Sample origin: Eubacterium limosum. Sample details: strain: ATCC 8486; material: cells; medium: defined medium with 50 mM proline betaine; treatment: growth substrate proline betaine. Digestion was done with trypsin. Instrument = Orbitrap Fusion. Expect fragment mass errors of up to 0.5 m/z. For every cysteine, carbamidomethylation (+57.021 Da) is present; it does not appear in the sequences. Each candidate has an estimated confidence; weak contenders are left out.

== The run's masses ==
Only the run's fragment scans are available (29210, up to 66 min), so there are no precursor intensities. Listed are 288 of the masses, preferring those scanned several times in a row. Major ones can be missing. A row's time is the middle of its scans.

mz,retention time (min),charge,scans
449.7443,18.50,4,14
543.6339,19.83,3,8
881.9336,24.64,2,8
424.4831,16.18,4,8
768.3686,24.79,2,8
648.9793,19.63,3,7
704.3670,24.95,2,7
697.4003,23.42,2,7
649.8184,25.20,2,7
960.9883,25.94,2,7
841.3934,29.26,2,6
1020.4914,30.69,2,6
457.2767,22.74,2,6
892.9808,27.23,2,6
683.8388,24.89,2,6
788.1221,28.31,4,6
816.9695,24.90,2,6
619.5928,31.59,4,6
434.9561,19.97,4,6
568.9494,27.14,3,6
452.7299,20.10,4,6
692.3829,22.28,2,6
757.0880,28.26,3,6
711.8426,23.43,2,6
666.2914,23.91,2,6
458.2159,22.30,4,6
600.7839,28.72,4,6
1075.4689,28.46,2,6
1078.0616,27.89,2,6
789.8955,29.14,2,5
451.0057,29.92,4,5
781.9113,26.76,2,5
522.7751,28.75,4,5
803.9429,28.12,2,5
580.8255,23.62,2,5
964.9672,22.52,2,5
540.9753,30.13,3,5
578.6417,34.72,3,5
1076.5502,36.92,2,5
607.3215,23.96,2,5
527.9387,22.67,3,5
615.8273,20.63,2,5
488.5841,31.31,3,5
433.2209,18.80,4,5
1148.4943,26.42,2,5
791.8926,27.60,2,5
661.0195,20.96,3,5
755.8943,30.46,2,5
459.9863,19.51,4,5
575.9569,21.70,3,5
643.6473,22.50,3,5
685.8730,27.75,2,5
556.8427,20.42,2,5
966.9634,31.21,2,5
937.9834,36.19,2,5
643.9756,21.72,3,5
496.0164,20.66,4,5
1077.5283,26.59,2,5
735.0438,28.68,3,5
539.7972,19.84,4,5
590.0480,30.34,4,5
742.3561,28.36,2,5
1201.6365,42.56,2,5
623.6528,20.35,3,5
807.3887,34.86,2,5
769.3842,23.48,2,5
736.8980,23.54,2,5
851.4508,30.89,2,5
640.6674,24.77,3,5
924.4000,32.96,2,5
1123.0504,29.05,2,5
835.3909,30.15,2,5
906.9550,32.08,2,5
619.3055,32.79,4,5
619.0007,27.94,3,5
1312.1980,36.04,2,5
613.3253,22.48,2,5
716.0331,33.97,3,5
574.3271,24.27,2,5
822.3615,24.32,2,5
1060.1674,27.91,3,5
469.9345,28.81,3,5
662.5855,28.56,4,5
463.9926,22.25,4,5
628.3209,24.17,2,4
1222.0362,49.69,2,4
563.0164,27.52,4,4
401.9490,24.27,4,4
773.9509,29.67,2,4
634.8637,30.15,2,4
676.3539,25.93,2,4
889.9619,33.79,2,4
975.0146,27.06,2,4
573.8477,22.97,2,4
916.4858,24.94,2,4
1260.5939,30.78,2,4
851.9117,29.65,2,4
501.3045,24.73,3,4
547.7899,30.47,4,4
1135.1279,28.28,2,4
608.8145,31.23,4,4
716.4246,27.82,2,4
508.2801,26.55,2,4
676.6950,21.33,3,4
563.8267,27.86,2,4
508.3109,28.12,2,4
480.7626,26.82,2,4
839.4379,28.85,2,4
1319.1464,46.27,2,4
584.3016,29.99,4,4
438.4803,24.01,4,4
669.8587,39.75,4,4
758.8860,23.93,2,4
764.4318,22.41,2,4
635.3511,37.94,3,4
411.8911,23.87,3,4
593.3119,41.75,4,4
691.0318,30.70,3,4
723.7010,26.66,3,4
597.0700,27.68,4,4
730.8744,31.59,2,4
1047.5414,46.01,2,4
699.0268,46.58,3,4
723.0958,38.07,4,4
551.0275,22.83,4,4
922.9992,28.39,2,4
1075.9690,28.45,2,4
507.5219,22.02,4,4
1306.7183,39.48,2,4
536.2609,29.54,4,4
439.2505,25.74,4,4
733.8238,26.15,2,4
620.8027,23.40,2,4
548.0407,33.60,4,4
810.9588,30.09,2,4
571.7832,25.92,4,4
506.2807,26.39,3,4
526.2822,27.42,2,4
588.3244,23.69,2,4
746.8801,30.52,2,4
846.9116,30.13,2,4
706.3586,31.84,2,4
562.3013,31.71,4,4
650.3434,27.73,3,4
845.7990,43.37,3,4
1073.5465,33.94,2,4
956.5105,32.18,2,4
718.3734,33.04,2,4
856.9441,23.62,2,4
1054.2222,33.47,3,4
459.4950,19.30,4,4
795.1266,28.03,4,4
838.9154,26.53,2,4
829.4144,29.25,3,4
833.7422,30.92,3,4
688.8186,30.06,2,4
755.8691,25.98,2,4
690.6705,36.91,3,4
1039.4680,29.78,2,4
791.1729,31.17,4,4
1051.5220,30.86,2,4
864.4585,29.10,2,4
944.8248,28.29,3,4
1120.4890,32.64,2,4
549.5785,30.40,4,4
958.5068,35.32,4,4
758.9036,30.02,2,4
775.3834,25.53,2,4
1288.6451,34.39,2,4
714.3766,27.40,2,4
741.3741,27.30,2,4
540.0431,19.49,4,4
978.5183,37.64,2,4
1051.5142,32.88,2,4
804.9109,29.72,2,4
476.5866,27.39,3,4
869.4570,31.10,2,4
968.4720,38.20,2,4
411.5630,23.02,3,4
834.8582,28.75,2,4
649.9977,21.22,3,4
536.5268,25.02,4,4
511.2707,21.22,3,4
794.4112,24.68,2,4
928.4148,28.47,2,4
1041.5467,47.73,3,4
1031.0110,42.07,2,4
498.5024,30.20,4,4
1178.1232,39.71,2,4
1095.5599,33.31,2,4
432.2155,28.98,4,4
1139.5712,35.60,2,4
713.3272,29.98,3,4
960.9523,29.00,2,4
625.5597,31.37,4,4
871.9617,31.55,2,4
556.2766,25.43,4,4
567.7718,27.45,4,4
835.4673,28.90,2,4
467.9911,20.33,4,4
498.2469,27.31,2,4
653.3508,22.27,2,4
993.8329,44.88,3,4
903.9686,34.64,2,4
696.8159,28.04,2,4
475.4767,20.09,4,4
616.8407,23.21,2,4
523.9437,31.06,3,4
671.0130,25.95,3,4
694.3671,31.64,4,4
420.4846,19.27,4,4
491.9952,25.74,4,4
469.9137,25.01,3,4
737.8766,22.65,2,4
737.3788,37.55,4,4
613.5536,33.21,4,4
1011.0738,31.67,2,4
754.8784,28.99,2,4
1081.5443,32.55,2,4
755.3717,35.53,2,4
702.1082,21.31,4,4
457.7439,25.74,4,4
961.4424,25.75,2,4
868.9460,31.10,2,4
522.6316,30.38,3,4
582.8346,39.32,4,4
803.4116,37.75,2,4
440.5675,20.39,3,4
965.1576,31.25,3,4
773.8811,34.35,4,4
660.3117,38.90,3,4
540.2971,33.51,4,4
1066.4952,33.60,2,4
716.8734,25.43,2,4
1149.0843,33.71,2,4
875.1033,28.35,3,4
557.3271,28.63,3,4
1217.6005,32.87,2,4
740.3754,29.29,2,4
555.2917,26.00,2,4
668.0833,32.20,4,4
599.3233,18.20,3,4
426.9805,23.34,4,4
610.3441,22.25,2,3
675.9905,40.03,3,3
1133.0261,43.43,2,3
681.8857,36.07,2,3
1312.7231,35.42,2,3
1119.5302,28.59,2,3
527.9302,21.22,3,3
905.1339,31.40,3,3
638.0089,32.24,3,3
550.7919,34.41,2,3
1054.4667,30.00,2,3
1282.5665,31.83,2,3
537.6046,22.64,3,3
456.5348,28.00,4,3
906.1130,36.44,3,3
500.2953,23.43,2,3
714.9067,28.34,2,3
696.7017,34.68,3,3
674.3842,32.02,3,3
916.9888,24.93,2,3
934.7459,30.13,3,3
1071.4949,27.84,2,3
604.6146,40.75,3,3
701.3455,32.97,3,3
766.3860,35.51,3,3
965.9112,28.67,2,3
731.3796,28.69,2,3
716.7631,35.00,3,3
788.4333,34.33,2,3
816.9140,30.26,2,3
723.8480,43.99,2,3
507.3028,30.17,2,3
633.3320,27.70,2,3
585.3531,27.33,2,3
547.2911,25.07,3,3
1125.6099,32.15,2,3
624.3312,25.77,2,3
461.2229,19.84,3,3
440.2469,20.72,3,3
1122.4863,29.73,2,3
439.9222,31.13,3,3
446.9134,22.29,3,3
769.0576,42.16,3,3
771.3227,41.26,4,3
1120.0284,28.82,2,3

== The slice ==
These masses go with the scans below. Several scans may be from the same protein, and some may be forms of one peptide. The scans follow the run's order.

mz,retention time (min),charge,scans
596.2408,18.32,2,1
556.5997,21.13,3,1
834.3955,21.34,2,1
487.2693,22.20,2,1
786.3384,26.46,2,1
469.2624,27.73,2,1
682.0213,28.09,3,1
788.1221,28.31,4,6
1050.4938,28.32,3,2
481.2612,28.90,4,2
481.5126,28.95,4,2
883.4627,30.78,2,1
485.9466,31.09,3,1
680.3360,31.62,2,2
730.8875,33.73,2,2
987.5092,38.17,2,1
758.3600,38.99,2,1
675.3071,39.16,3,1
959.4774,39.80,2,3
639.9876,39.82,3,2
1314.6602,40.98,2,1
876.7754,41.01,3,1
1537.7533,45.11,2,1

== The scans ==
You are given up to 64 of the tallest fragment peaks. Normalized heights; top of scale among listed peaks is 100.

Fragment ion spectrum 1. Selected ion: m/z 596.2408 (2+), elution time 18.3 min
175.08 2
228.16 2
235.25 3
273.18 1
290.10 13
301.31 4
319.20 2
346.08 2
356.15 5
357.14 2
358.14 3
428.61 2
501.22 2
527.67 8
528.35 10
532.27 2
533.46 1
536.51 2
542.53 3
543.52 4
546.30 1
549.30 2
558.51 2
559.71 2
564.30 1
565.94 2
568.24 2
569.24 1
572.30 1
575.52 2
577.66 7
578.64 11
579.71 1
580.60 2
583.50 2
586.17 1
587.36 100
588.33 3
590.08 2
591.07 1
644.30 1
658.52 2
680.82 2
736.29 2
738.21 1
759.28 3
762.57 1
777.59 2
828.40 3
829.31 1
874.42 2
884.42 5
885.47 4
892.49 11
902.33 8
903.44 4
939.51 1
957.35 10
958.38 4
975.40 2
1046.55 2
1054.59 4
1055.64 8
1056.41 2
Assignment: HPEYEMDDR
Confidence: 99%
Protein: Fructose-1,6-bisphosphatase class 3 (fbp, A0AAC9W1U4)
Identified fragments: 235.25 [b2]; 290.10 [y2]; 527.67 [y8(2+)]; 587.36 [precursor-18(2+)]; 759.28 [a6]; 828.40 [y6]; 829.31 [y6+i]; 874.42 [a7]; 884.42 [b7-18]; 902.33 [b7]; 903.44 [b7+i]; 957.35 [y7]; 958.38 [y7+i]; 1054.59 [y8]

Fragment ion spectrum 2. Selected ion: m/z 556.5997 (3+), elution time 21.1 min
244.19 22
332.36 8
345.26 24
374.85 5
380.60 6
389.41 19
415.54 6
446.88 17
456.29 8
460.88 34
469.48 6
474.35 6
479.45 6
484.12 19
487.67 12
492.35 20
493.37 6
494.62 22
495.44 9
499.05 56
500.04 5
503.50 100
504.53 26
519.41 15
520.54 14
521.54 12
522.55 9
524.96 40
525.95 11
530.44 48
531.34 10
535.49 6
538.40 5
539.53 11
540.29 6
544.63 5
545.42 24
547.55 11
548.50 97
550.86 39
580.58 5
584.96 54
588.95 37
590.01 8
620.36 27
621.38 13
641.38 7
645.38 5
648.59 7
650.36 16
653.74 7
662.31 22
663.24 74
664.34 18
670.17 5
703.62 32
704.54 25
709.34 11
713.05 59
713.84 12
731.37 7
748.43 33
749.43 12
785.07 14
Assignment: VYREDPCQQFTPK
Confidence: 99%
Protein: Fructose-1,6-bisphosphatase class 3 (fbp, A0AAC9W1U4)
Identified fragments: 244.19 [y2]; 332.36 [b5(2+)]; 345.26 [y3]; 374.85 [y6(2+)]; 460.88 [b7(2+)]; 474.35 [y4-18]; 492.35 [y4]; 493.37 [y4+i]; 503.50 [y8(2+)]; 524.96 [b8(2+)]; 550.86 [precursor-18(3+)]; 588.95 [b9(2+)]; 620.36 [y5]; 621.38 [y5+i]; 645.38 [b5-18]; 662.31 [b10(2+)]; 663.24 [b5]; 664.34 [b5+i]; 703.62 [y11(2+)]; 713.05 [b11(2+)]; 731.37 [y6-17]; 748.43 [y6]; 749.43 [y6+i]; 785.07 [y12(2+)]

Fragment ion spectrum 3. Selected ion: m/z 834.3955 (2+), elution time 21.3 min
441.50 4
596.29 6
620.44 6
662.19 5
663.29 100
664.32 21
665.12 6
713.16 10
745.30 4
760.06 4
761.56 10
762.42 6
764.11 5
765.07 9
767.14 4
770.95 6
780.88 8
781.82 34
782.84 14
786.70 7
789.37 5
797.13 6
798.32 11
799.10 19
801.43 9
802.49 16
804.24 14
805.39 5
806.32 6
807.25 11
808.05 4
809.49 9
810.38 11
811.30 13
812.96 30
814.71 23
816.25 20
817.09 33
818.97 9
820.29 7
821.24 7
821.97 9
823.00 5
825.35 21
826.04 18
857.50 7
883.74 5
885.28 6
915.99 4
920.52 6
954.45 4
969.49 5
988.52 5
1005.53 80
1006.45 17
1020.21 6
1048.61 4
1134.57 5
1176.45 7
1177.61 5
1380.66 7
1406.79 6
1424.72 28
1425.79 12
Same neutral mass as scan 2, at another charge and at about the same time. The peaks in common include that scan's b5, b11(2+) and y5.
Assignment: VYREDPCQQFTPK
Confidence: 99%
Protein: Fructose-1,6-bisphosphatase class 3 (fbp, A0AAC9W1U4)
Identified fragments: 620.44 [y5]; 663.29 [b5]; 664.32 [b5+i]; 713.16 [b11(2+)]; 761.56 [b12(2+)]; 825.35 [precursor-18(2+)]; 920.52 [b7]; 988.52 [y8-17]; 1005.53 [y8]; 1006.45 [y8+i]; 1048.61 [b8]; 1176.45 [b9]; 1177.61 [b9+i]; 1406.79 [b11-18]; 1424.72 [b11]; 1425.79 [b11+i]

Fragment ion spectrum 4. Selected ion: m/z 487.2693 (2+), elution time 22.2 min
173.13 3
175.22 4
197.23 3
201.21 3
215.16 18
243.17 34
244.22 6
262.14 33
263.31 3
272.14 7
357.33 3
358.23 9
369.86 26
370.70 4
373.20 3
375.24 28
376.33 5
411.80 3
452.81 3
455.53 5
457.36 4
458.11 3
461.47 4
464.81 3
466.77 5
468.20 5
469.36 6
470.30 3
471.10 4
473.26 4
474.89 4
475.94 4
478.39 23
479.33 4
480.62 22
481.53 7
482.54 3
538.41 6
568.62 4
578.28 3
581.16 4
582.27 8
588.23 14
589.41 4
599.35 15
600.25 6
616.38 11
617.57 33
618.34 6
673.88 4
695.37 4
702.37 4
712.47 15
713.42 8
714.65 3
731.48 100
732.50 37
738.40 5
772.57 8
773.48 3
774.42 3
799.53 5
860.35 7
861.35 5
Assignment: LEDQLISR
Confidence: 99%
Protein: Fructose-1,6-bisphosphatase class 3 (fbp, A0AAC9W1U4)
Identified fragments: 175.22 [y1]; 215.16 [a2]; 243.17 [b2]; 262.14 [y2]; 358.23 [b3]; 375.24 [y3]; 376.33 [y3+i]; 468.20 [b4-18]; 478.39 [precursor-18(2+)]; 582.27 [b5-17]; 599.35 [b5]; 600.25 [b5+i]; 616.38 [y5]; 695.37 [b6-17]; 712.47 [b6]; 731.48 [y6]; 732.50 [y6+i]; 799.53 [b7]

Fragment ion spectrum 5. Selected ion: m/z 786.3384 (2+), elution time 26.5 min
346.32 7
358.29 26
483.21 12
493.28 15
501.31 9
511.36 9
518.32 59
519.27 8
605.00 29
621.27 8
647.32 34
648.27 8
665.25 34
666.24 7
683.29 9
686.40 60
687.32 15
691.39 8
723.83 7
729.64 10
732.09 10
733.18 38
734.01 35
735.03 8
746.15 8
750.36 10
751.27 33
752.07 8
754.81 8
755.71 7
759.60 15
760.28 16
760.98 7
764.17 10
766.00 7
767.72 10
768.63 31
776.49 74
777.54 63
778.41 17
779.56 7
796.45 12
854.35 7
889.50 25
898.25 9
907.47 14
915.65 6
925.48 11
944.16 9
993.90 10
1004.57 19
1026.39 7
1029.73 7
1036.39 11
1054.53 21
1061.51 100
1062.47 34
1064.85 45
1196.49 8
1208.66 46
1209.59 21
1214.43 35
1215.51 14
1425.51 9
Assignment: EAYFGDIEECPNK
Confidence: 99%
Protein: Fructose-1,6-bisphosphatase class 3 (fbp, A0AAC9W1U4)
Identified fragments: 346.32 [b3-18]; 358.29 [y3]; 483.21 [a4]; 493.28 [b4-18]; 501.31 [y4-17]; 511.36 [b4]; 518.32 [y4]; 519.27 [y4+i]; 605.00 [y10(2+)]; 647.32 [y5]; 648.27 [y5+i]; 665.25 [b6-18]; 666.24 [b6-18+i]; 683.29 [b6]; 686.40 [y11(2+)]; 776.49 [y6]; 796.45 [b7]; 889.50 [y7]; 907.47 [b8-18]; 925.48 [b8]; 1004.57 [y8]; 1054.53 [b9]; 1061.51 [y9]; 1062.47 [y9+i]; 1196.49 [b10-18]; 1208.66 [y10]; 1209.59 [y10+i]; 1214.43 [b10]; 1215.51 [b10+i]; 1425.51 [b12]

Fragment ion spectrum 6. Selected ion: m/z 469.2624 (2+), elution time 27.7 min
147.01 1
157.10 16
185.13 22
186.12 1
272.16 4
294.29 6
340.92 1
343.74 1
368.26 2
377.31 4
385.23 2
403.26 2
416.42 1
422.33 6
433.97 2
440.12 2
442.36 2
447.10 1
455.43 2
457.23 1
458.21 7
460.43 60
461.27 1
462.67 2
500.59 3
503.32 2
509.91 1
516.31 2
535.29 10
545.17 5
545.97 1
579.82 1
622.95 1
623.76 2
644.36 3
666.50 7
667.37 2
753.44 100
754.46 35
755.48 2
Assignment: AISMIQFK
Confidence: 99%
Protein: Fructose-1,6-bisphosphatase class 3 (fbp, A0AAC9W1U4)
Identified fragments: 157.10 [a2]; 185.13 [b2]; 272.16 [b3]; 294.29 [y2]; 377.31 [y6(2+)]; 385.23 [b4-18]; 403.26 [b4]; 422.33 [y3]; 433.97 [y7(2+)]; 460.43 [precursor-18(2+)]; 535.29 [y4]; 644.36 [b6]; 666.50 [y5]; 667.37 [y5+i]; 753.44 [y6]; 754.46 [y6+i]

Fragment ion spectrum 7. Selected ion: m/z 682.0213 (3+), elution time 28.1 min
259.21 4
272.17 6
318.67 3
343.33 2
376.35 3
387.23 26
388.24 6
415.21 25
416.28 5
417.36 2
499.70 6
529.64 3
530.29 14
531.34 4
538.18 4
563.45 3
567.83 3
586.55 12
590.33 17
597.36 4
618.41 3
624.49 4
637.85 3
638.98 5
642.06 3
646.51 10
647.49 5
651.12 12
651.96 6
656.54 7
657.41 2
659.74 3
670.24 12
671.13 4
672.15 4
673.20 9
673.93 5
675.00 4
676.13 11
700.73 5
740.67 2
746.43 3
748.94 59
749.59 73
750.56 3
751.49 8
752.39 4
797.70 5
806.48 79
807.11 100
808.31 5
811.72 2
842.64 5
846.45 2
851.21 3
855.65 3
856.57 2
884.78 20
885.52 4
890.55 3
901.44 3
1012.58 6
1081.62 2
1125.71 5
Assignment: EFGVDPVEGHLIN[Deamidated]GHVPVK
Confidence: 95%
Protein: Fructose-1,6-bisphosphatase class 3 (fbp, A0AAC9W1U4)
Identified fragments: 343.33 [y3]; 415.21 [b4-18]; 416.28 [b4-18+i]; 530.29 [b5-18]; 531.34 [b5-18+i]; 586.55 [y11(2+)]; 590.33 [y17(3+)]; 618.41 [y6-18]; 651.12 [y12(2+)]; 676.13 [precursor-18(3+)]; 748.94 [y14(2+)]; 751.49 [y7]; 752.39 [y7+i]; 806.48 [y15(2+)]; 884.78 [y17(2+)]

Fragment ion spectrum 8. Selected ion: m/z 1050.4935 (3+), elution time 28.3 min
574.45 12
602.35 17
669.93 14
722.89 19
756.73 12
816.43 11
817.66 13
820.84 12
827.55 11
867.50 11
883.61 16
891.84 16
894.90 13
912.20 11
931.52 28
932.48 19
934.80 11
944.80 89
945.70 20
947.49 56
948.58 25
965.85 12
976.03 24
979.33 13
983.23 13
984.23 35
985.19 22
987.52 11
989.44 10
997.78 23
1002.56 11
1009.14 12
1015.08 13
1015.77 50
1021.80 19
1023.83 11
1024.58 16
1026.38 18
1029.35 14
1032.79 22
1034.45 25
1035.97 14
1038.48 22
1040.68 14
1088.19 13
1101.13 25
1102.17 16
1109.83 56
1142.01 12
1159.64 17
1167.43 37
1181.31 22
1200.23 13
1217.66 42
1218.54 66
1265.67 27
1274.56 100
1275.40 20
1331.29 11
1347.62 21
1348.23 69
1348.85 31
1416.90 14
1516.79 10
Assignment: STEHFLTDIHGEHEAFNHVMQNASGAIR via the M+1 peak
Confidence: 70%
Next best: STEHFLTDIHGEHEAFN[Deamidated]HVMQNASGAIR - 10%
Protein: Fructose-1,6-bisphosphatase class 3 (fbp, A0AAC9W1U4)
Identified fragments, assuming the first: 574.45 [y6]; 602.35 [b5]; 722.89 [y13(2+)]; 816.43 [y8 or b7]; 817.66 [b14(2+)]; 891.84 [y16(2+)]; 931.52 [b8]; 932.48 [b8+i]; 944.80 [y25(3+)]; 947.49 [y9]; 948.58 [y9+i]; 1109.83 [y20(2+)]; 1167.43 [y21(2+) or b20(2+)]; 1217.66 [y22(2+)]; 1274.56 [y23(2+)]; 1347.62 [y24(2+)]

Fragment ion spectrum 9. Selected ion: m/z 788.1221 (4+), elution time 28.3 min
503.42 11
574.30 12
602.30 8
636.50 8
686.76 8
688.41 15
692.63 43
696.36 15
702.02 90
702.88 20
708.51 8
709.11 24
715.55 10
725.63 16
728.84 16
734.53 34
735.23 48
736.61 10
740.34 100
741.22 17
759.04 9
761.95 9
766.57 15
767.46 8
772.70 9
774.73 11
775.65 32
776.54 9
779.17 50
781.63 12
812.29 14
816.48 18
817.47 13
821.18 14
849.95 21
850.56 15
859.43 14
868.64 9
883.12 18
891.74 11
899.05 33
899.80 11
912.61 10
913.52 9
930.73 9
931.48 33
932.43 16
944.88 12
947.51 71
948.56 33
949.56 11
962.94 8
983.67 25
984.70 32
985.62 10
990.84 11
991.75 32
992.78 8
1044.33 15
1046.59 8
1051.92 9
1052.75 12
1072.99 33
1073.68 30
Assignment: STEHFLTDIHGEHEAFNHVMQNASGAIR via the M+1 peak
Confidence: 99%
Protein: Fructose-1,6-bisphosphatase class 3 (fbp, A0AAC9W1U4)
Identified fragments: 503.42 [y5]; 574.30 [y6]; 602.30 [b5]; 688.41 [y7]; 702.02 [b18(3+)]; 740.34 [y20(3+)]; 816.48 [y8 or b7]; 891.74 [y16(2+)]; 899.05 [y24(3+)]; 931.48 [b8]; 932.43 [b8+i]; 947.51 [y9]; 948.56 [y9+i]; 983.67 [b17(2+)]; 984.70 [y18(2+)]; 1046.59 [y10]; 1051.92 [b18(2+)]

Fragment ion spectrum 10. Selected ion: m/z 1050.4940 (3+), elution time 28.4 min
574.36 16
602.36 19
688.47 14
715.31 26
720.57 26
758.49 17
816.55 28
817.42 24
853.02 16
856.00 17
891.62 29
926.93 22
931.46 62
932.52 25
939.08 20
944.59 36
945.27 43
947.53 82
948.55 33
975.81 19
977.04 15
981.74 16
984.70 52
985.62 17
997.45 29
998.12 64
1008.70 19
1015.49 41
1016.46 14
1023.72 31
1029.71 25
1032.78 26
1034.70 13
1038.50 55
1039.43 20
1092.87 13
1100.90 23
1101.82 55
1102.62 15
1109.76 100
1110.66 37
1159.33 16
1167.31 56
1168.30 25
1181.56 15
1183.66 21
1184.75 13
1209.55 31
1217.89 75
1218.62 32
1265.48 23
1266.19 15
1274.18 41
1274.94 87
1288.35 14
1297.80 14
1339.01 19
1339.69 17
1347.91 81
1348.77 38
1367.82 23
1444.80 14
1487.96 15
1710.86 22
Assignment: STEHFLTDIHGEHEAFNHVMQNASGAIR via the M+1 peak
Confidence: 99%
Protein: Fructose-1,6-bisphosphatase class 3 (fbp, A0AAC9W1U4)
Identified fragments: 574.36 [y6]; 602.36 [b5]; 688.47 [y7]; 715.31 [b6]; 758.49 [y14(2+)]; 816.55 [y8 or b7]; 853.02 [b15(2+)]; 891.62 [y16(2+)]; 931.46 [b8]; 932.52 [b8+i]; 944.59 [y25(3+)]; 947.53 [y9]; 948.55 [y9+i]; 984.70 [y18(2+)]; 1101.82 [b19(2+)]; 1109.76 [y20(2+)]; 1167.31 [y21(2+) or b20(2+)]; 1181.56 [b10]; 1183.66 [y11]; 1184.75 [y11+i]; 1217.89 [y22(2+)]; 1274.18 [y23(2+)]; 1288.35 [b22(2+)]; 1297.80 [y12]; 1347.91 [y24(2+)]; 1444.80 [y13]; 1487.96 [b27(2+)]

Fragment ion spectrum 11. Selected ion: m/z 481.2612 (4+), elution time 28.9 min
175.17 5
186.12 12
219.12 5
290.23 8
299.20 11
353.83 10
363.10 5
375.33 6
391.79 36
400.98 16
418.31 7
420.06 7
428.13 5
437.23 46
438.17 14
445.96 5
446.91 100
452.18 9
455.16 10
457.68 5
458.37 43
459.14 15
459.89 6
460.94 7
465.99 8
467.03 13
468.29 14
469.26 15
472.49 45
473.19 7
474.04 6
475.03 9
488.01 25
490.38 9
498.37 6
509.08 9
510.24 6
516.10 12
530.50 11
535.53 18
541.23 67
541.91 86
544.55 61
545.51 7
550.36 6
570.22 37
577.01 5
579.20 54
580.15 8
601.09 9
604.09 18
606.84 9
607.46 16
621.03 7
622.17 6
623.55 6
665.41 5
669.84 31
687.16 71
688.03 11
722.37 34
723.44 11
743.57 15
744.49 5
Assignment: RLTTDHLHIIGDIFDR
Confidence: 99%
Protein: Fructose-1,6-bisphosphatase class 3 (fbp, A0AAC9W1U4)
Identified fragments: 175.17 [y1]; 186.12 [b3(2+)]; 290.23 [y2]; 418.31 [y7(2+)]; 437.23 [y3]; 438.17 [y3+i]; 458.37 [b12(3+)]; 472.49 [b4]; 475.03 [y8(2+)]; 488.01 [b8(2+)]; 544.55 [b9(2+)]; 550.36 [y4]; 601.09 [b10(2+)]; 665.41 [y5]; 687.16 [b12(2+)]; 722.37 [y6]; 723.44 [y6+i]; 743.57 [b13(2+)]

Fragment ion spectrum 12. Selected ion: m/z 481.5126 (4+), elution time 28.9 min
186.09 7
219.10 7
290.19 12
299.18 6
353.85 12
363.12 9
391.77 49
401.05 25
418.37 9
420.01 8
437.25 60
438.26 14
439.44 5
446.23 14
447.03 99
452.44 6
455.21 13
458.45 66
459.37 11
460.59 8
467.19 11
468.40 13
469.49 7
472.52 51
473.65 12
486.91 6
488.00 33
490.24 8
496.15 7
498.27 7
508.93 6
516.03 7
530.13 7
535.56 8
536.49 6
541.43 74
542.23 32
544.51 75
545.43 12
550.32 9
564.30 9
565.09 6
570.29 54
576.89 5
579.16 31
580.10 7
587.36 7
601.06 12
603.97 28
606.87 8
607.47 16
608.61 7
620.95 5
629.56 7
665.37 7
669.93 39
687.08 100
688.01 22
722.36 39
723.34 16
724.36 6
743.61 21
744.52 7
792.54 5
Assignment: RLTTDHLHIIGDIFDR via the M+1 peak
Confidence: 99%
Protein: Fructose-1,6-bisphosphatase class 3 (fbp, A0AAC9W1U4)
Identified fragments: 290.19 [y2]; 418.37 [y7(2+)]; 437.25 [y3]; 438.26 [y3+i]; 446.23 [y11(3+)]; 455.21 [b4-17]; 458.45 [b12(3+)]; 472.52 [b4]; 473.65 [b4+i]; 488.00 [b8(2+)]; 544.51 [b9(2+)]; 550.32 [y4]; 587.36 [b5]; 601.06 [b10(2+)]; 629.56 [b11(2+)]; 665.37 [y5]; 687.08 [b12(2+)]; 722.36 [y6]; 723.34 [y6+i]; 743.61 [b13(2+)]

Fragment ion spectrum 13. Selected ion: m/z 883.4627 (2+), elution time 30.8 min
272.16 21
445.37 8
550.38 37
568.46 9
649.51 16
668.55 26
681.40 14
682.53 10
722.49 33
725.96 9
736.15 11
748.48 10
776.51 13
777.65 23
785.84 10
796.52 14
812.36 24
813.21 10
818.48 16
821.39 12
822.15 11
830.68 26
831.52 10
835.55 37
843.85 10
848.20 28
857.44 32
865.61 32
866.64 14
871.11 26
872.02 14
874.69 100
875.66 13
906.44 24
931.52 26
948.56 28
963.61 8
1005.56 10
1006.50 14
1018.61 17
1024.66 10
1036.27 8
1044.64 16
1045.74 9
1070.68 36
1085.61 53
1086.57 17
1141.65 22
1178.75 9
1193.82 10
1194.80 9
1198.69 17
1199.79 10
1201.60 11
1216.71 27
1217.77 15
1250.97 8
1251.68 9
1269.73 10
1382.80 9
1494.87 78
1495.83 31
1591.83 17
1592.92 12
Assignment: LTTDHLHIIGDIFDR
Confidence: 99%
Protein: Fructose-1,6-bisphosphatase class 3 (fbp, A0AAC9W1U4)
Identified fragments: 272.16 [y2-18]; 550.38 [y4]; 568.46 [b5]; 668.55 [y11(2+)]; 681.40 [b6]; 722.49 [y6]; 725.96 [y12(2+)]; 776.51 [y13(2+)]; 796.52 [b14(2+)]; 818.48 [b7]; 835.55 [y7]; 874.69 [precursor-18(2+)]; 931.52 [b8]; 948.56 [y8]; 1044.64 [b9]; 1045.74 [b9+i]; 1085.61 [y9]; 1086.57 [y9+i]; 1198.69 [y10 or b11-18]; 1216.71 [b11]; 1217.77 [b11+i]; 1591.83 [b14]; 1592.92 [b14+i]

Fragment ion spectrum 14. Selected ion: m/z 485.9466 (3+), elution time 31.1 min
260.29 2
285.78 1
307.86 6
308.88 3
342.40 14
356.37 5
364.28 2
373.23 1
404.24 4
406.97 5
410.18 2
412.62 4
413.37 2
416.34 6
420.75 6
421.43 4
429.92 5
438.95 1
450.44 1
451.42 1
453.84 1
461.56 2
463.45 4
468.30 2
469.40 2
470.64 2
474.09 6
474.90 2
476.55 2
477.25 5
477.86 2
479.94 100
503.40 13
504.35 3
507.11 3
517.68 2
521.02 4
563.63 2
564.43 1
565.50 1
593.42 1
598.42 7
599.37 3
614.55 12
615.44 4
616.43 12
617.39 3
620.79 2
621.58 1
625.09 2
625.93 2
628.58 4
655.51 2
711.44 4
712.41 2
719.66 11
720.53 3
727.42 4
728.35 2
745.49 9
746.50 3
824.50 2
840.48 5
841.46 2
Assignment: AEHFIIEISGVIK
Confidence: 99%
Protein: Fructose-1,6-bisphosphatase class 3 (fbp, A0AAC9W1U4)
Identified fragments: 342.40 [y3-17]; 356.37 [b6(2+)]; 416.34 [y4]; 429.92 [y8(2+)]; 479.94 [precursor-18(3+)]; 503.40 [y5]; 504.35 [y5+i]; 521.02 [b9(2+)]; 616.43 [y6]; 617.39 [y6+i]; 628.58 [y11(2+)]; 655.51 [b12(2+)]; 711.44 [b6]; 712.41 [b6+i]; 745.49 [y7]; 746.50 [y7+i]; 840.48 [b7]; 841.46 [b7+i]

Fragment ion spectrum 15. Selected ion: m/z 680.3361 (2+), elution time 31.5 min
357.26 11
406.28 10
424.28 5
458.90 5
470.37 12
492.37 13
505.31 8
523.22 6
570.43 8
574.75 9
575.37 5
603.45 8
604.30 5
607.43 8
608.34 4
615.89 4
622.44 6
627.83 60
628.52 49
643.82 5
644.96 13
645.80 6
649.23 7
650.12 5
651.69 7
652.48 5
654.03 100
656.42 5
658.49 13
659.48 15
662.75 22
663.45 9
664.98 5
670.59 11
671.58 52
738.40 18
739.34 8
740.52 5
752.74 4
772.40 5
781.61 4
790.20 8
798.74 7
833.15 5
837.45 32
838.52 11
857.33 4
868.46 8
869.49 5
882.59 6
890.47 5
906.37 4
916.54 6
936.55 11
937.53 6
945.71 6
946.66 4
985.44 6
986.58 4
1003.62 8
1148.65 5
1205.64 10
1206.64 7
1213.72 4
Assignment: GPGPDVVMDTLMK
Confidence: 99%
Protein: Fructose-1,6-bisphosphatase class 3 (fbp, A0AAC9W1U4)
Identified fragments: 406.28 [b5-18]; 424.28 [b5]; 492.37 [y4]; 505.31 [b6-18]; 523.22 [b6]; 574.75 [y10(2+)]; 603.45 [y11(2+)]; 607.43 [y5]; 608.34 [y5+i]; 622.44 [b7]; 671.58 [precursor-18(2+)]; 738.40 [y6]; 739.34 [y6+i]; 837.45 [y7]; 838.52 [y7+i]; 868.46 [b9]; 869.49 [b9+i]; 936.55 [y8]; 937.53 [y8+i]; 1148.65 [y10]; 1205.64 [y11]; 1206.64 [y11+i]; 1213.72 [b12]

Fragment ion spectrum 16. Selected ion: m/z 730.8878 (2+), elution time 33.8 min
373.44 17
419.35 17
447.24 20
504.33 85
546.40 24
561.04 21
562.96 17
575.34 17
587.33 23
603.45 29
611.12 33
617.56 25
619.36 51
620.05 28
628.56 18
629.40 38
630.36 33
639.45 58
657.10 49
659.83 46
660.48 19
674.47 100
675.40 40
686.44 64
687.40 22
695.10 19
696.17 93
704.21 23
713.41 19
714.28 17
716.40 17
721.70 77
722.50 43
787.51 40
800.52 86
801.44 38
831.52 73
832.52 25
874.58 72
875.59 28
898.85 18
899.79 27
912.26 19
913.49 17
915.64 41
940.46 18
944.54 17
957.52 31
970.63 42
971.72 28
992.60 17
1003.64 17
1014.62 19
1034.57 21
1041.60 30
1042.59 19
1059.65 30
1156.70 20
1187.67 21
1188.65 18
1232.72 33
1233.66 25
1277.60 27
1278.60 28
Assignment: IDDNESIAVMILK
Confidence: 99%
Protein: Fructose-1,6-bisphosphatase class 3 (fbp, A0AAC9W1U4)
Identified fragments: 373.44 [y3]; 504.33 [y4]; 587.33 [b5]; 603.45 [y5]; 674.47 [y6]; 675.40 [y6+i]; 721.70 [precursor-18(2+)]; 787.51 [y7]; 874.58 [y8]; 875.59 [y8+i]; 940.46 [b9-17]; 957.52 [b9]; 1003.64 [y9]; 1232.72 [y11]; 1233.66 [y11+i]

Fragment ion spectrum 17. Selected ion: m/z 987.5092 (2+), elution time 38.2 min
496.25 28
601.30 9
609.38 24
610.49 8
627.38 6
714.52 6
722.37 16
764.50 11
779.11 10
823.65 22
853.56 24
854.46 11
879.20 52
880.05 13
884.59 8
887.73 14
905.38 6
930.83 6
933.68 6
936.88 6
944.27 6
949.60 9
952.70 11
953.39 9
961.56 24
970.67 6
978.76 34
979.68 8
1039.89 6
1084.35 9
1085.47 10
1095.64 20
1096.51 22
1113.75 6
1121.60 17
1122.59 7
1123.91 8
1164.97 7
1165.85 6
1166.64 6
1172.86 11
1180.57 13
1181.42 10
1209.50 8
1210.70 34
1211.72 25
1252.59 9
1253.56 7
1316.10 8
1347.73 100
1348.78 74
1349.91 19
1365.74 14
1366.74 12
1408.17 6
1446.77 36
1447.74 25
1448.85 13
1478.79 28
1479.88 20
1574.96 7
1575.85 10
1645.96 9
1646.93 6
Assignment: SIQAQVHDLEMLISAYR
Confidence: 99%
Protein: Fructose-1,6-bisphosphatase class 3 (fbp, A0AAC9W1U4)
Identified fragments: 496.25 [y4]; 609.38 [y5 or b6-18]; 627.38 [b6]; 722.37 [y6]; 764.50 [b7]; 779.11 [y13-18(2+)]; 823.65 [y14(2+)]; 853.56 [y7]; 854.46 [y7+i]; 887.73 [y15(2+)]; 944.27 [y16(2+)]; 978.76 [precursor-18(2+)]; 1095.64 [y9]; 1121.60 [b10]; 1122.59 [b10+i]; 1210.70 [y10]; 1211.72 [y10+i]; 1252.59 [b11]; 1253.56 [b11+i]; 1347.73 [y11]; 1348.78 [y11+i]; 1365.74 [b12]; 1366.74 [b12+i]; 1446.77 [y12]; 1447.74 [y12+i]; 1478.79 [b13]; 1479.88 [b13+i]; 1574.96 [y13]; 1645.96 [y14]; 1646.93 [y14+i]

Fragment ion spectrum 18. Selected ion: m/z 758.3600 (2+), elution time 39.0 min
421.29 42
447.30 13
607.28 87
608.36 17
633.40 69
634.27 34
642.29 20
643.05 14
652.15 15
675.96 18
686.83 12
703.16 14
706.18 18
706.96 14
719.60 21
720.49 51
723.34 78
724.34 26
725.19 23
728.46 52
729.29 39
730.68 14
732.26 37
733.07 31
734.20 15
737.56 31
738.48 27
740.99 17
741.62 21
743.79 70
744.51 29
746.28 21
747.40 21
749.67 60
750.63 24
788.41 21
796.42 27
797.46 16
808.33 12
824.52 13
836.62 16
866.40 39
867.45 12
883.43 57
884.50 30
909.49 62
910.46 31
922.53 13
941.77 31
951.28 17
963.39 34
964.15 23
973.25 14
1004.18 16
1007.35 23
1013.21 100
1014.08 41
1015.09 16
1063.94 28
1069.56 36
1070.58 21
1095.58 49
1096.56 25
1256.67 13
Assignment: ADFLWYLWCNK
Confidence: 99%
Protein: Fructose-1,6-bisphosphatase class 3 (fbp, A0AAC9W1U4)
Identified fragments: 421.29 [y3]; 447.30 [b4]; 607.28 [y4]; 608.36 [y4+i]; 633.40 [b5]; 634.27 [b5+i]; 720.49 [y5]; 749.67 [precursor-18(2+)]; 796.42 [b6]; 797.46 [b6+i]; 883.43 [y6]; 884.50 [y6+i]; 909.49 [b7]; 910.46 [b7+i]; 1069.56 [y7]; 1070.58 [y7+i]; 1095.58 [b8]; 1096.56 [b8+i]

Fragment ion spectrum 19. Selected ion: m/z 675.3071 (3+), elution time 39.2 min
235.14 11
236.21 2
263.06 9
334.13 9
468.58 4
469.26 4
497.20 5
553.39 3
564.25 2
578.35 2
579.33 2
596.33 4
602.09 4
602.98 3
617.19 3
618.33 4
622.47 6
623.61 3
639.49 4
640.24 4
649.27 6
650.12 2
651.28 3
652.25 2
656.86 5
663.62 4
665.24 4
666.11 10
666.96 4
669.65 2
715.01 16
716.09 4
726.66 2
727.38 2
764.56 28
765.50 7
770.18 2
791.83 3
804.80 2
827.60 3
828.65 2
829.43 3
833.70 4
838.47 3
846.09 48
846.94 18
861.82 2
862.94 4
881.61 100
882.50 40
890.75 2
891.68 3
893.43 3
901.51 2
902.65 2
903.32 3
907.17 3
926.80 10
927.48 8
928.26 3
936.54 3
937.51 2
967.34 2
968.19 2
Assignment: DFAYVMEELLQEDEHR
Confidence: 90%
Protein: Fructose-1,6-bisphosphatase class 3 (fbp, A0AAC9W1U4)
Identified fragments: 235.14 [a2]; 263.06 [b2]; 334.13 [b3]; 497.20 [b4]; 596.33 [b5]; 649.27 [y10(2+)]; 715.01 [y11(2+)]; 727.38 [b6]; 764.56 [y12(2+)]; 846.09 [y13(2+)]; 881.61 [y14(2+)]

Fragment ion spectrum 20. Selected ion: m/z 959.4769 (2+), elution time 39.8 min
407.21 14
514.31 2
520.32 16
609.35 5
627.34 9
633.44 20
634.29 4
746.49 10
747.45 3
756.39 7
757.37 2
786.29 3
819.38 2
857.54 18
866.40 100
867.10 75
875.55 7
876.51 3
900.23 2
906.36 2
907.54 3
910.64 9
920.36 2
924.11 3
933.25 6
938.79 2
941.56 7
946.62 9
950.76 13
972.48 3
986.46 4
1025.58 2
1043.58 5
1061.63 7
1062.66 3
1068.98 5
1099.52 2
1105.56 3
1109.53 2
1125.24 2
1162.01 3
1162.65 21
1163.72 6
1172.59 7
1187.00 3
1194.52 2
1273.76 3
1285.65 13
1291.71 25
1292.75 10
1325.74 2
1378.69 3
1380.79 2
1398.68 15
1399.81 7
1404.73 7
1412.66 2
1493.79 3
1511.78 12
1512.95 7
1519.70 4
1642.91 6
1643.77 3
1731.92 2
Assignment: VSPDDIETDAEILLMTR
Confidence: 99%
Protein: Fructose-1,6-bisphosphatase class 3 (fbp, A0AAC9W1U4)
Identified fragments: 407.21 [y3]; 514.31 [b5]; 520.32 [y4]; 609.35 [b6-18]; 627.34 [b6]; 633.44 [y5]; 634.29 [y5+i]; 746.49 [y6]; 747.45 [y6+i]; 756.39 [b7]; 757.37 [b7+i]; 857.54 [y7-18 or b8]; 866.40 [y15(2+)]; 875.55 [y7]; 876.51 [y7+i]; 946.62 [y8]; 950.76 [precursor-18(2+)]; 972.48 [b9]; 1025.58 [b10-18]; 1061.63 [y9]; 1062.66 [y9+i]; 1162.65 [y10]; 1163.72 [y10+i]; 1172.59 [b11]; 1273.76 [y11-18]; 1285.65 [b12]; 1291.71 [y11]; 1292.75 [y11+i]; 1380.79 [b13-18]; 1398.68 [b13]; 1399.81 [b13+i]; 1404.73 [y12]; 1493.79 [b14-18]; 1511.78 [b14]; 1512.95 [b14+i]; 1642.91 [b15]; 1643.77 [b15+i]; 1731.92 [y15]

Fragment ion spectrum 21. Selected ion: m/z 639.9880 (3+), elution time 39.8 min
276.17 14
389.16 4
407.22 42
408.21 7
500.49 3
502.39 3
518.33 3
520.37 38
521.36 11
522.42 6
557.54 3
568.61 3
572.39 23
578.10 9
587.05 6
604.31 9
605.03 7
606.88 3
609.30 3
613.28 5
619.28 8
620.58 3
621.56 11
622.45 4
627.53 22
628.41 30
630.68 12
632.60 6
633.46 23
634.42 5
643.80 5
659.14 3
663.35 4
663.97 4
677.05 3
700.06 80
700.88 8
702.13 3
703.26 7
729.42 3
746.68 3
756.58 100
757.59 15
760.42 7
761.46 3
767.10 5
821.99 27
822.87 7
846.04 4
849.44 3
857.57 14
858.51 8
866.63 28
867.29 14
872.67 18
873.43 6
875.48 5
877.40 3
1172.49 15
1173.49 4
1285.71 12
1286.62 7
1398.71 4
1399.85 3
The same neutral mass as scan 20, in a different charge state and at about the same time. Shared peaks include scan 20's b12, b13, y3, y4, y5, y6, y7 and y15(2+).
Assignment: VSPDDIETDAEILLMTR
Confidence: 99%
Protein: Fructose-1,6-bisphosphatase class 3 (fbp, A0AAC9W1U4)
Identified fragments: 276.17 [y2]; 407.22 [y3]; 408.21 [y3+i]; 502.39 [y4-18]; 520.37 [y4]; 521.36 [y4+i]; 578.10 [b11-18(2+)]; 587.05 [b11(2+)]; 609.30 [b6-18]; 627.53 [b6]; 633.46 [y5]; 634.42 [y5+i]; 700.06 [b13(2+)]; 703.26 [y12(2+)]; 729.42 [y6-17]; 746.68 [y6]; 756.58 [b14(2+) or b7]; 760.42 [y13(2+)]; 821.99 [b15(2+)]; 866.63 [y15(2+)]; 872.67 [b16(2+)]; 875.48 [y7]; 1172.49 [b11]; 1173.49 [b11+i]; 1285.71 [b12]; 1286.62 [b12+i]; 1398.71 [b13]; 1399.85 [b13+i]

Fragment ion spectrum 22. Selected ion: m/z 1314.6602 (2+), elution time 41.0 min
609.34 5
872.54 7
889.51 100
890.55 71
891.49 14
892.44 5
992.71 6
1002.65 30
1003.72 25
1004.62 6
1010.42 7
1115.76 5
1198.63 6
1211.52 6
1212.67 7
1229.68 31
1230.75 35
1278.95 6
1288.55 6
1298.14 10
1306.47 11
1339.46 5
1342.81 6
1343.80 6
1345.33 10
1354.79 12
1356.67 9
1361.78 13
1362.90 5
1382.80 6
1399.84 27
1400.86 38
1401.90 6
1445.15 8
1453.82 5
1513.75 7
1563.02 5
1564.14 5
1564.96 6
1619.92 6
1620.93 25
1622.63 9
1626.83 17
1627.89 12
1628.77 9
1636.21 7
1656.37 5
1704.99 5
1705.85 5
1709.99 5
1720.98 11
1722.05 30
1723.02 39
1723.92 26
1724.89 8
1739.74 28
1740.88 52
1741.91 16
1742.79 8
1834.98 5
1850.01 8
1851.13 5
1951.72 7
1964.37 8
Assignment: YANMDALETGYGINLLPLATFANR
Confidence: 90%
Protein: Fructose-1,6-bisphosphatase class 3 (fbp, A0AAC9W1U4)
Identified fragments: 872.54 [y8-17]; 889.51 [y8]; 890.55 [y8+i]; 1002.65 [y9]; 1115.76 [y10]; 1211.52 [b11-18]; 1229.68 [y11 or b11]; 1342.81 [y12]; 1343.80 [y12+i]; 1399.84 [y13]; 1513.75 [b14]; 1563.02 [y14]; 1564.14 [y14+i]; 1619.92 [y15]; 1626.83 [b15]; 1627.89 [b15+i]; 1720.98 [y16]; 1722.05 [b16-18]; 1739.74 [b16]; 1850.01 [y17]; 1851.13 [y17+i]

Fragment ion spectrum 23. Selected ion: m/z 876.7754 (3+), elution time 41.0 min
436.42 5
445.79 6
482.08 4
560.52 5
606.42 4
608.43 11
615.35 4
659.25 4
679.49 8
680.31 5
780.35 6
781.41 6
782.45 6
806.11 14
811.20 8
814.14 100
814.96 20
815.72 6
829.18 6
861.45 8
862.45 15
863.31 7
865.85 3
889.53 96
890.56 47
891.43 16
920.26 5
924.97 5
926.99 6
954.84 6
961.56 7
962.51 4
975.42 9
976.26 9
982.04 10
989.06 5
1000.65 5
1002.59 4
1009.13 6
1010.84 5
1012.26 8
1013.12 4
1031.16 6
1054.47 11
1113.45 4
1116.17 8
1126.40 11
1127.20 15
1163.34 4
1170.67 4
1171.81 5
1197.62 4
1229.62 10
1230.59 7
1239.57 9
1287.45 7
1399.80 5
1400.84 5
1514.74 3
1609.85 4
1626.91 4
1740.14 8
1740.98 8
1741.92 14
Assignment: YANMDALETGYGINLLPLATFANR
Confidence: 90%
Protein: Fructose-1,6-bisphosphatase class 3 (fbp, A0AAC9W1U4)
Identified fragments: 608.43 [y5]; 679.49 [y6]; 814.14 [b15(2+)]; 861.45 [y16(2+) or b16-18(2+)]; 889.53 [y8]; 890.56 [y8+i]; 975.42 [b18(2+)]; 982.04 [y18(2+)]; 1126.40 [b21-18(2+)]; 1170.67 [b22(2+)]; 1197.62 [y22(2+)]; 1229.62 [b11]; 1230.59 [b11+i]; 1609.85 [b15-17]; 1626.91 [b15]

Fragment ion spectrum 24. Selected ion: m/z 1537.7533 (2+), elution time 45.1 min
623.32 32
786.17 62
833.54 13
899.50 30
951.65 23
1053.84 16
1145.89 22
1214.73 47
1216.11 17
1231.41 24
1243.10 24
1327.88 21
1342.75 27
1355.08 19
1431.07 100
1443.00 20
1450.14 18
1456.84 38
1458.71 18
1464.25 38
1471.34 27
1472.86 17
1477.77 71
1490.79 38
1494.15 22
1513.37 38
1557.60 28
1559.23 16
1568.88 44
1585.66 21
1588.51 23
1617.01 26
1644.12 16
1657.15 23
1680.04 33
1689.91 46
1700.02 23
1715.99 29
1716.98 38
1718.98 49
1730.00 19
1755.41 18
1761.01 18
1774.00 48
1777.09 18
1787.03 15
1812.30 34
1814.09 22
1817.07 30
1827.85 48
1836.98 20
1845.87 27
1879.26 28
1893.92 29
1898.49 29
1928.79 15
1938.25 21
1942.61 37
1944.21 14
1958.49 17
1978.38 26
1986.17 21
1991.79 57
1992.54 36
Assignment: VMDELGSTVSLEDLEELTTLIYYPSEK
Confidence: 90%
Protein: Fructose-1,6-bisphosphatase class 3 (fbp, A0AAC9W1U4)
Identified fragments: 623.32 [y5]; 786.17 [y6]; 833.54 [b8]; 899.50 [y7]; 1214.73 [y10]; 1327.88 [y11]; 1456.84 [y12]; 1585.66 [y13]; 1814.09 [y15]

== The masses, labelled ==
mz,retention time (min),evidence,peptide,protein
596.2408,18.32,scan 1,HPEYEMDDR,fbp
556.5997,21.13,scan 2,VYREDPCQQFTPK,fbp
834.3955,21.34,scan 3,VYREDPCQQFTPK,fbp
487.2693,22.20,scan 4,LEDQLISR,fbp
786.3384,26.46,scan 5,EAYFGDIEECPNK,fbp
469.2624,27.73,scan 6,AISMIQFK,fbp
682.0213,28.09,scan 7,EFGVDPVEGHLIN[Deamidated]GHVPVK,fbp
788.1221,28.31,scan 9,STEHFLTDIHGEHEAFNHVMQNASGAIR via the M+1 peak,fbp
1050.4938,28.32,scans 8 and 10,STEHFLTDIHGEHEAFNHVMQNASGAIR via the M+1 peak,fbp
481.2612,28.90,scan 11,RLTTDHLHIIGDIFDR,fbp
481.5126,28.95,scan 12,RLTTDHLHIIGDIFDR via the M+1 peak,fbp
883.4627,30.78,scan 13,LTTDHLHIIGDIFDR,fbp
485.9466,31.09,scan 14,AEHFIIEISGVIK,fbp
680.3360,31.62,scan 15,GPGPDVVMDTLMK,fbp
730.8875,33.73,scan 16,IDDNESIAVMILK,fbp
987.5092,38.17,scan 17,SIQAQVHDLEMLISAYR,fbp
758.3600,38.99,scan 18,ADFLWYLWCNK,fbp
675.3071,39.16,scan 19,DFAYVMEELLQEDEHR,fbp
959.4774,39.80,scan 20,VSPDDIETDAEILLMTR,fbp
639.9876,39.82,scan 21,VSPDDIETDAEILLMTR,fbp
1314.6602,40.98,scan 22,YANMDALETGYGINLLPLATFANR,fbp
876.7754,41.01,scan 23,YANMDALETGYGINLLPLATFANR,fbp
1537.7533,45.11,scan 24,VMDELGSTVSLEDLEELTTLIYYPSEK,fbp

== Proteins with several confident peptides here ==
- Scans 1, 2, 3, 4, 5, 6, 7, 8, 9, 10, 11, 12, 13, 14, 15, 16, 17, 18, 19, 20, 21, 22, 23 and 24: 18 peptides of Fructose-1,6-bisphosphatase class 3 (fbp, A0AAC9W1U4). These scans cover residues 45-72, 75-101, 148-163, 183-224, 260-313, 317-341, 460-483, 518-549 and 637-653 of its 662 residues.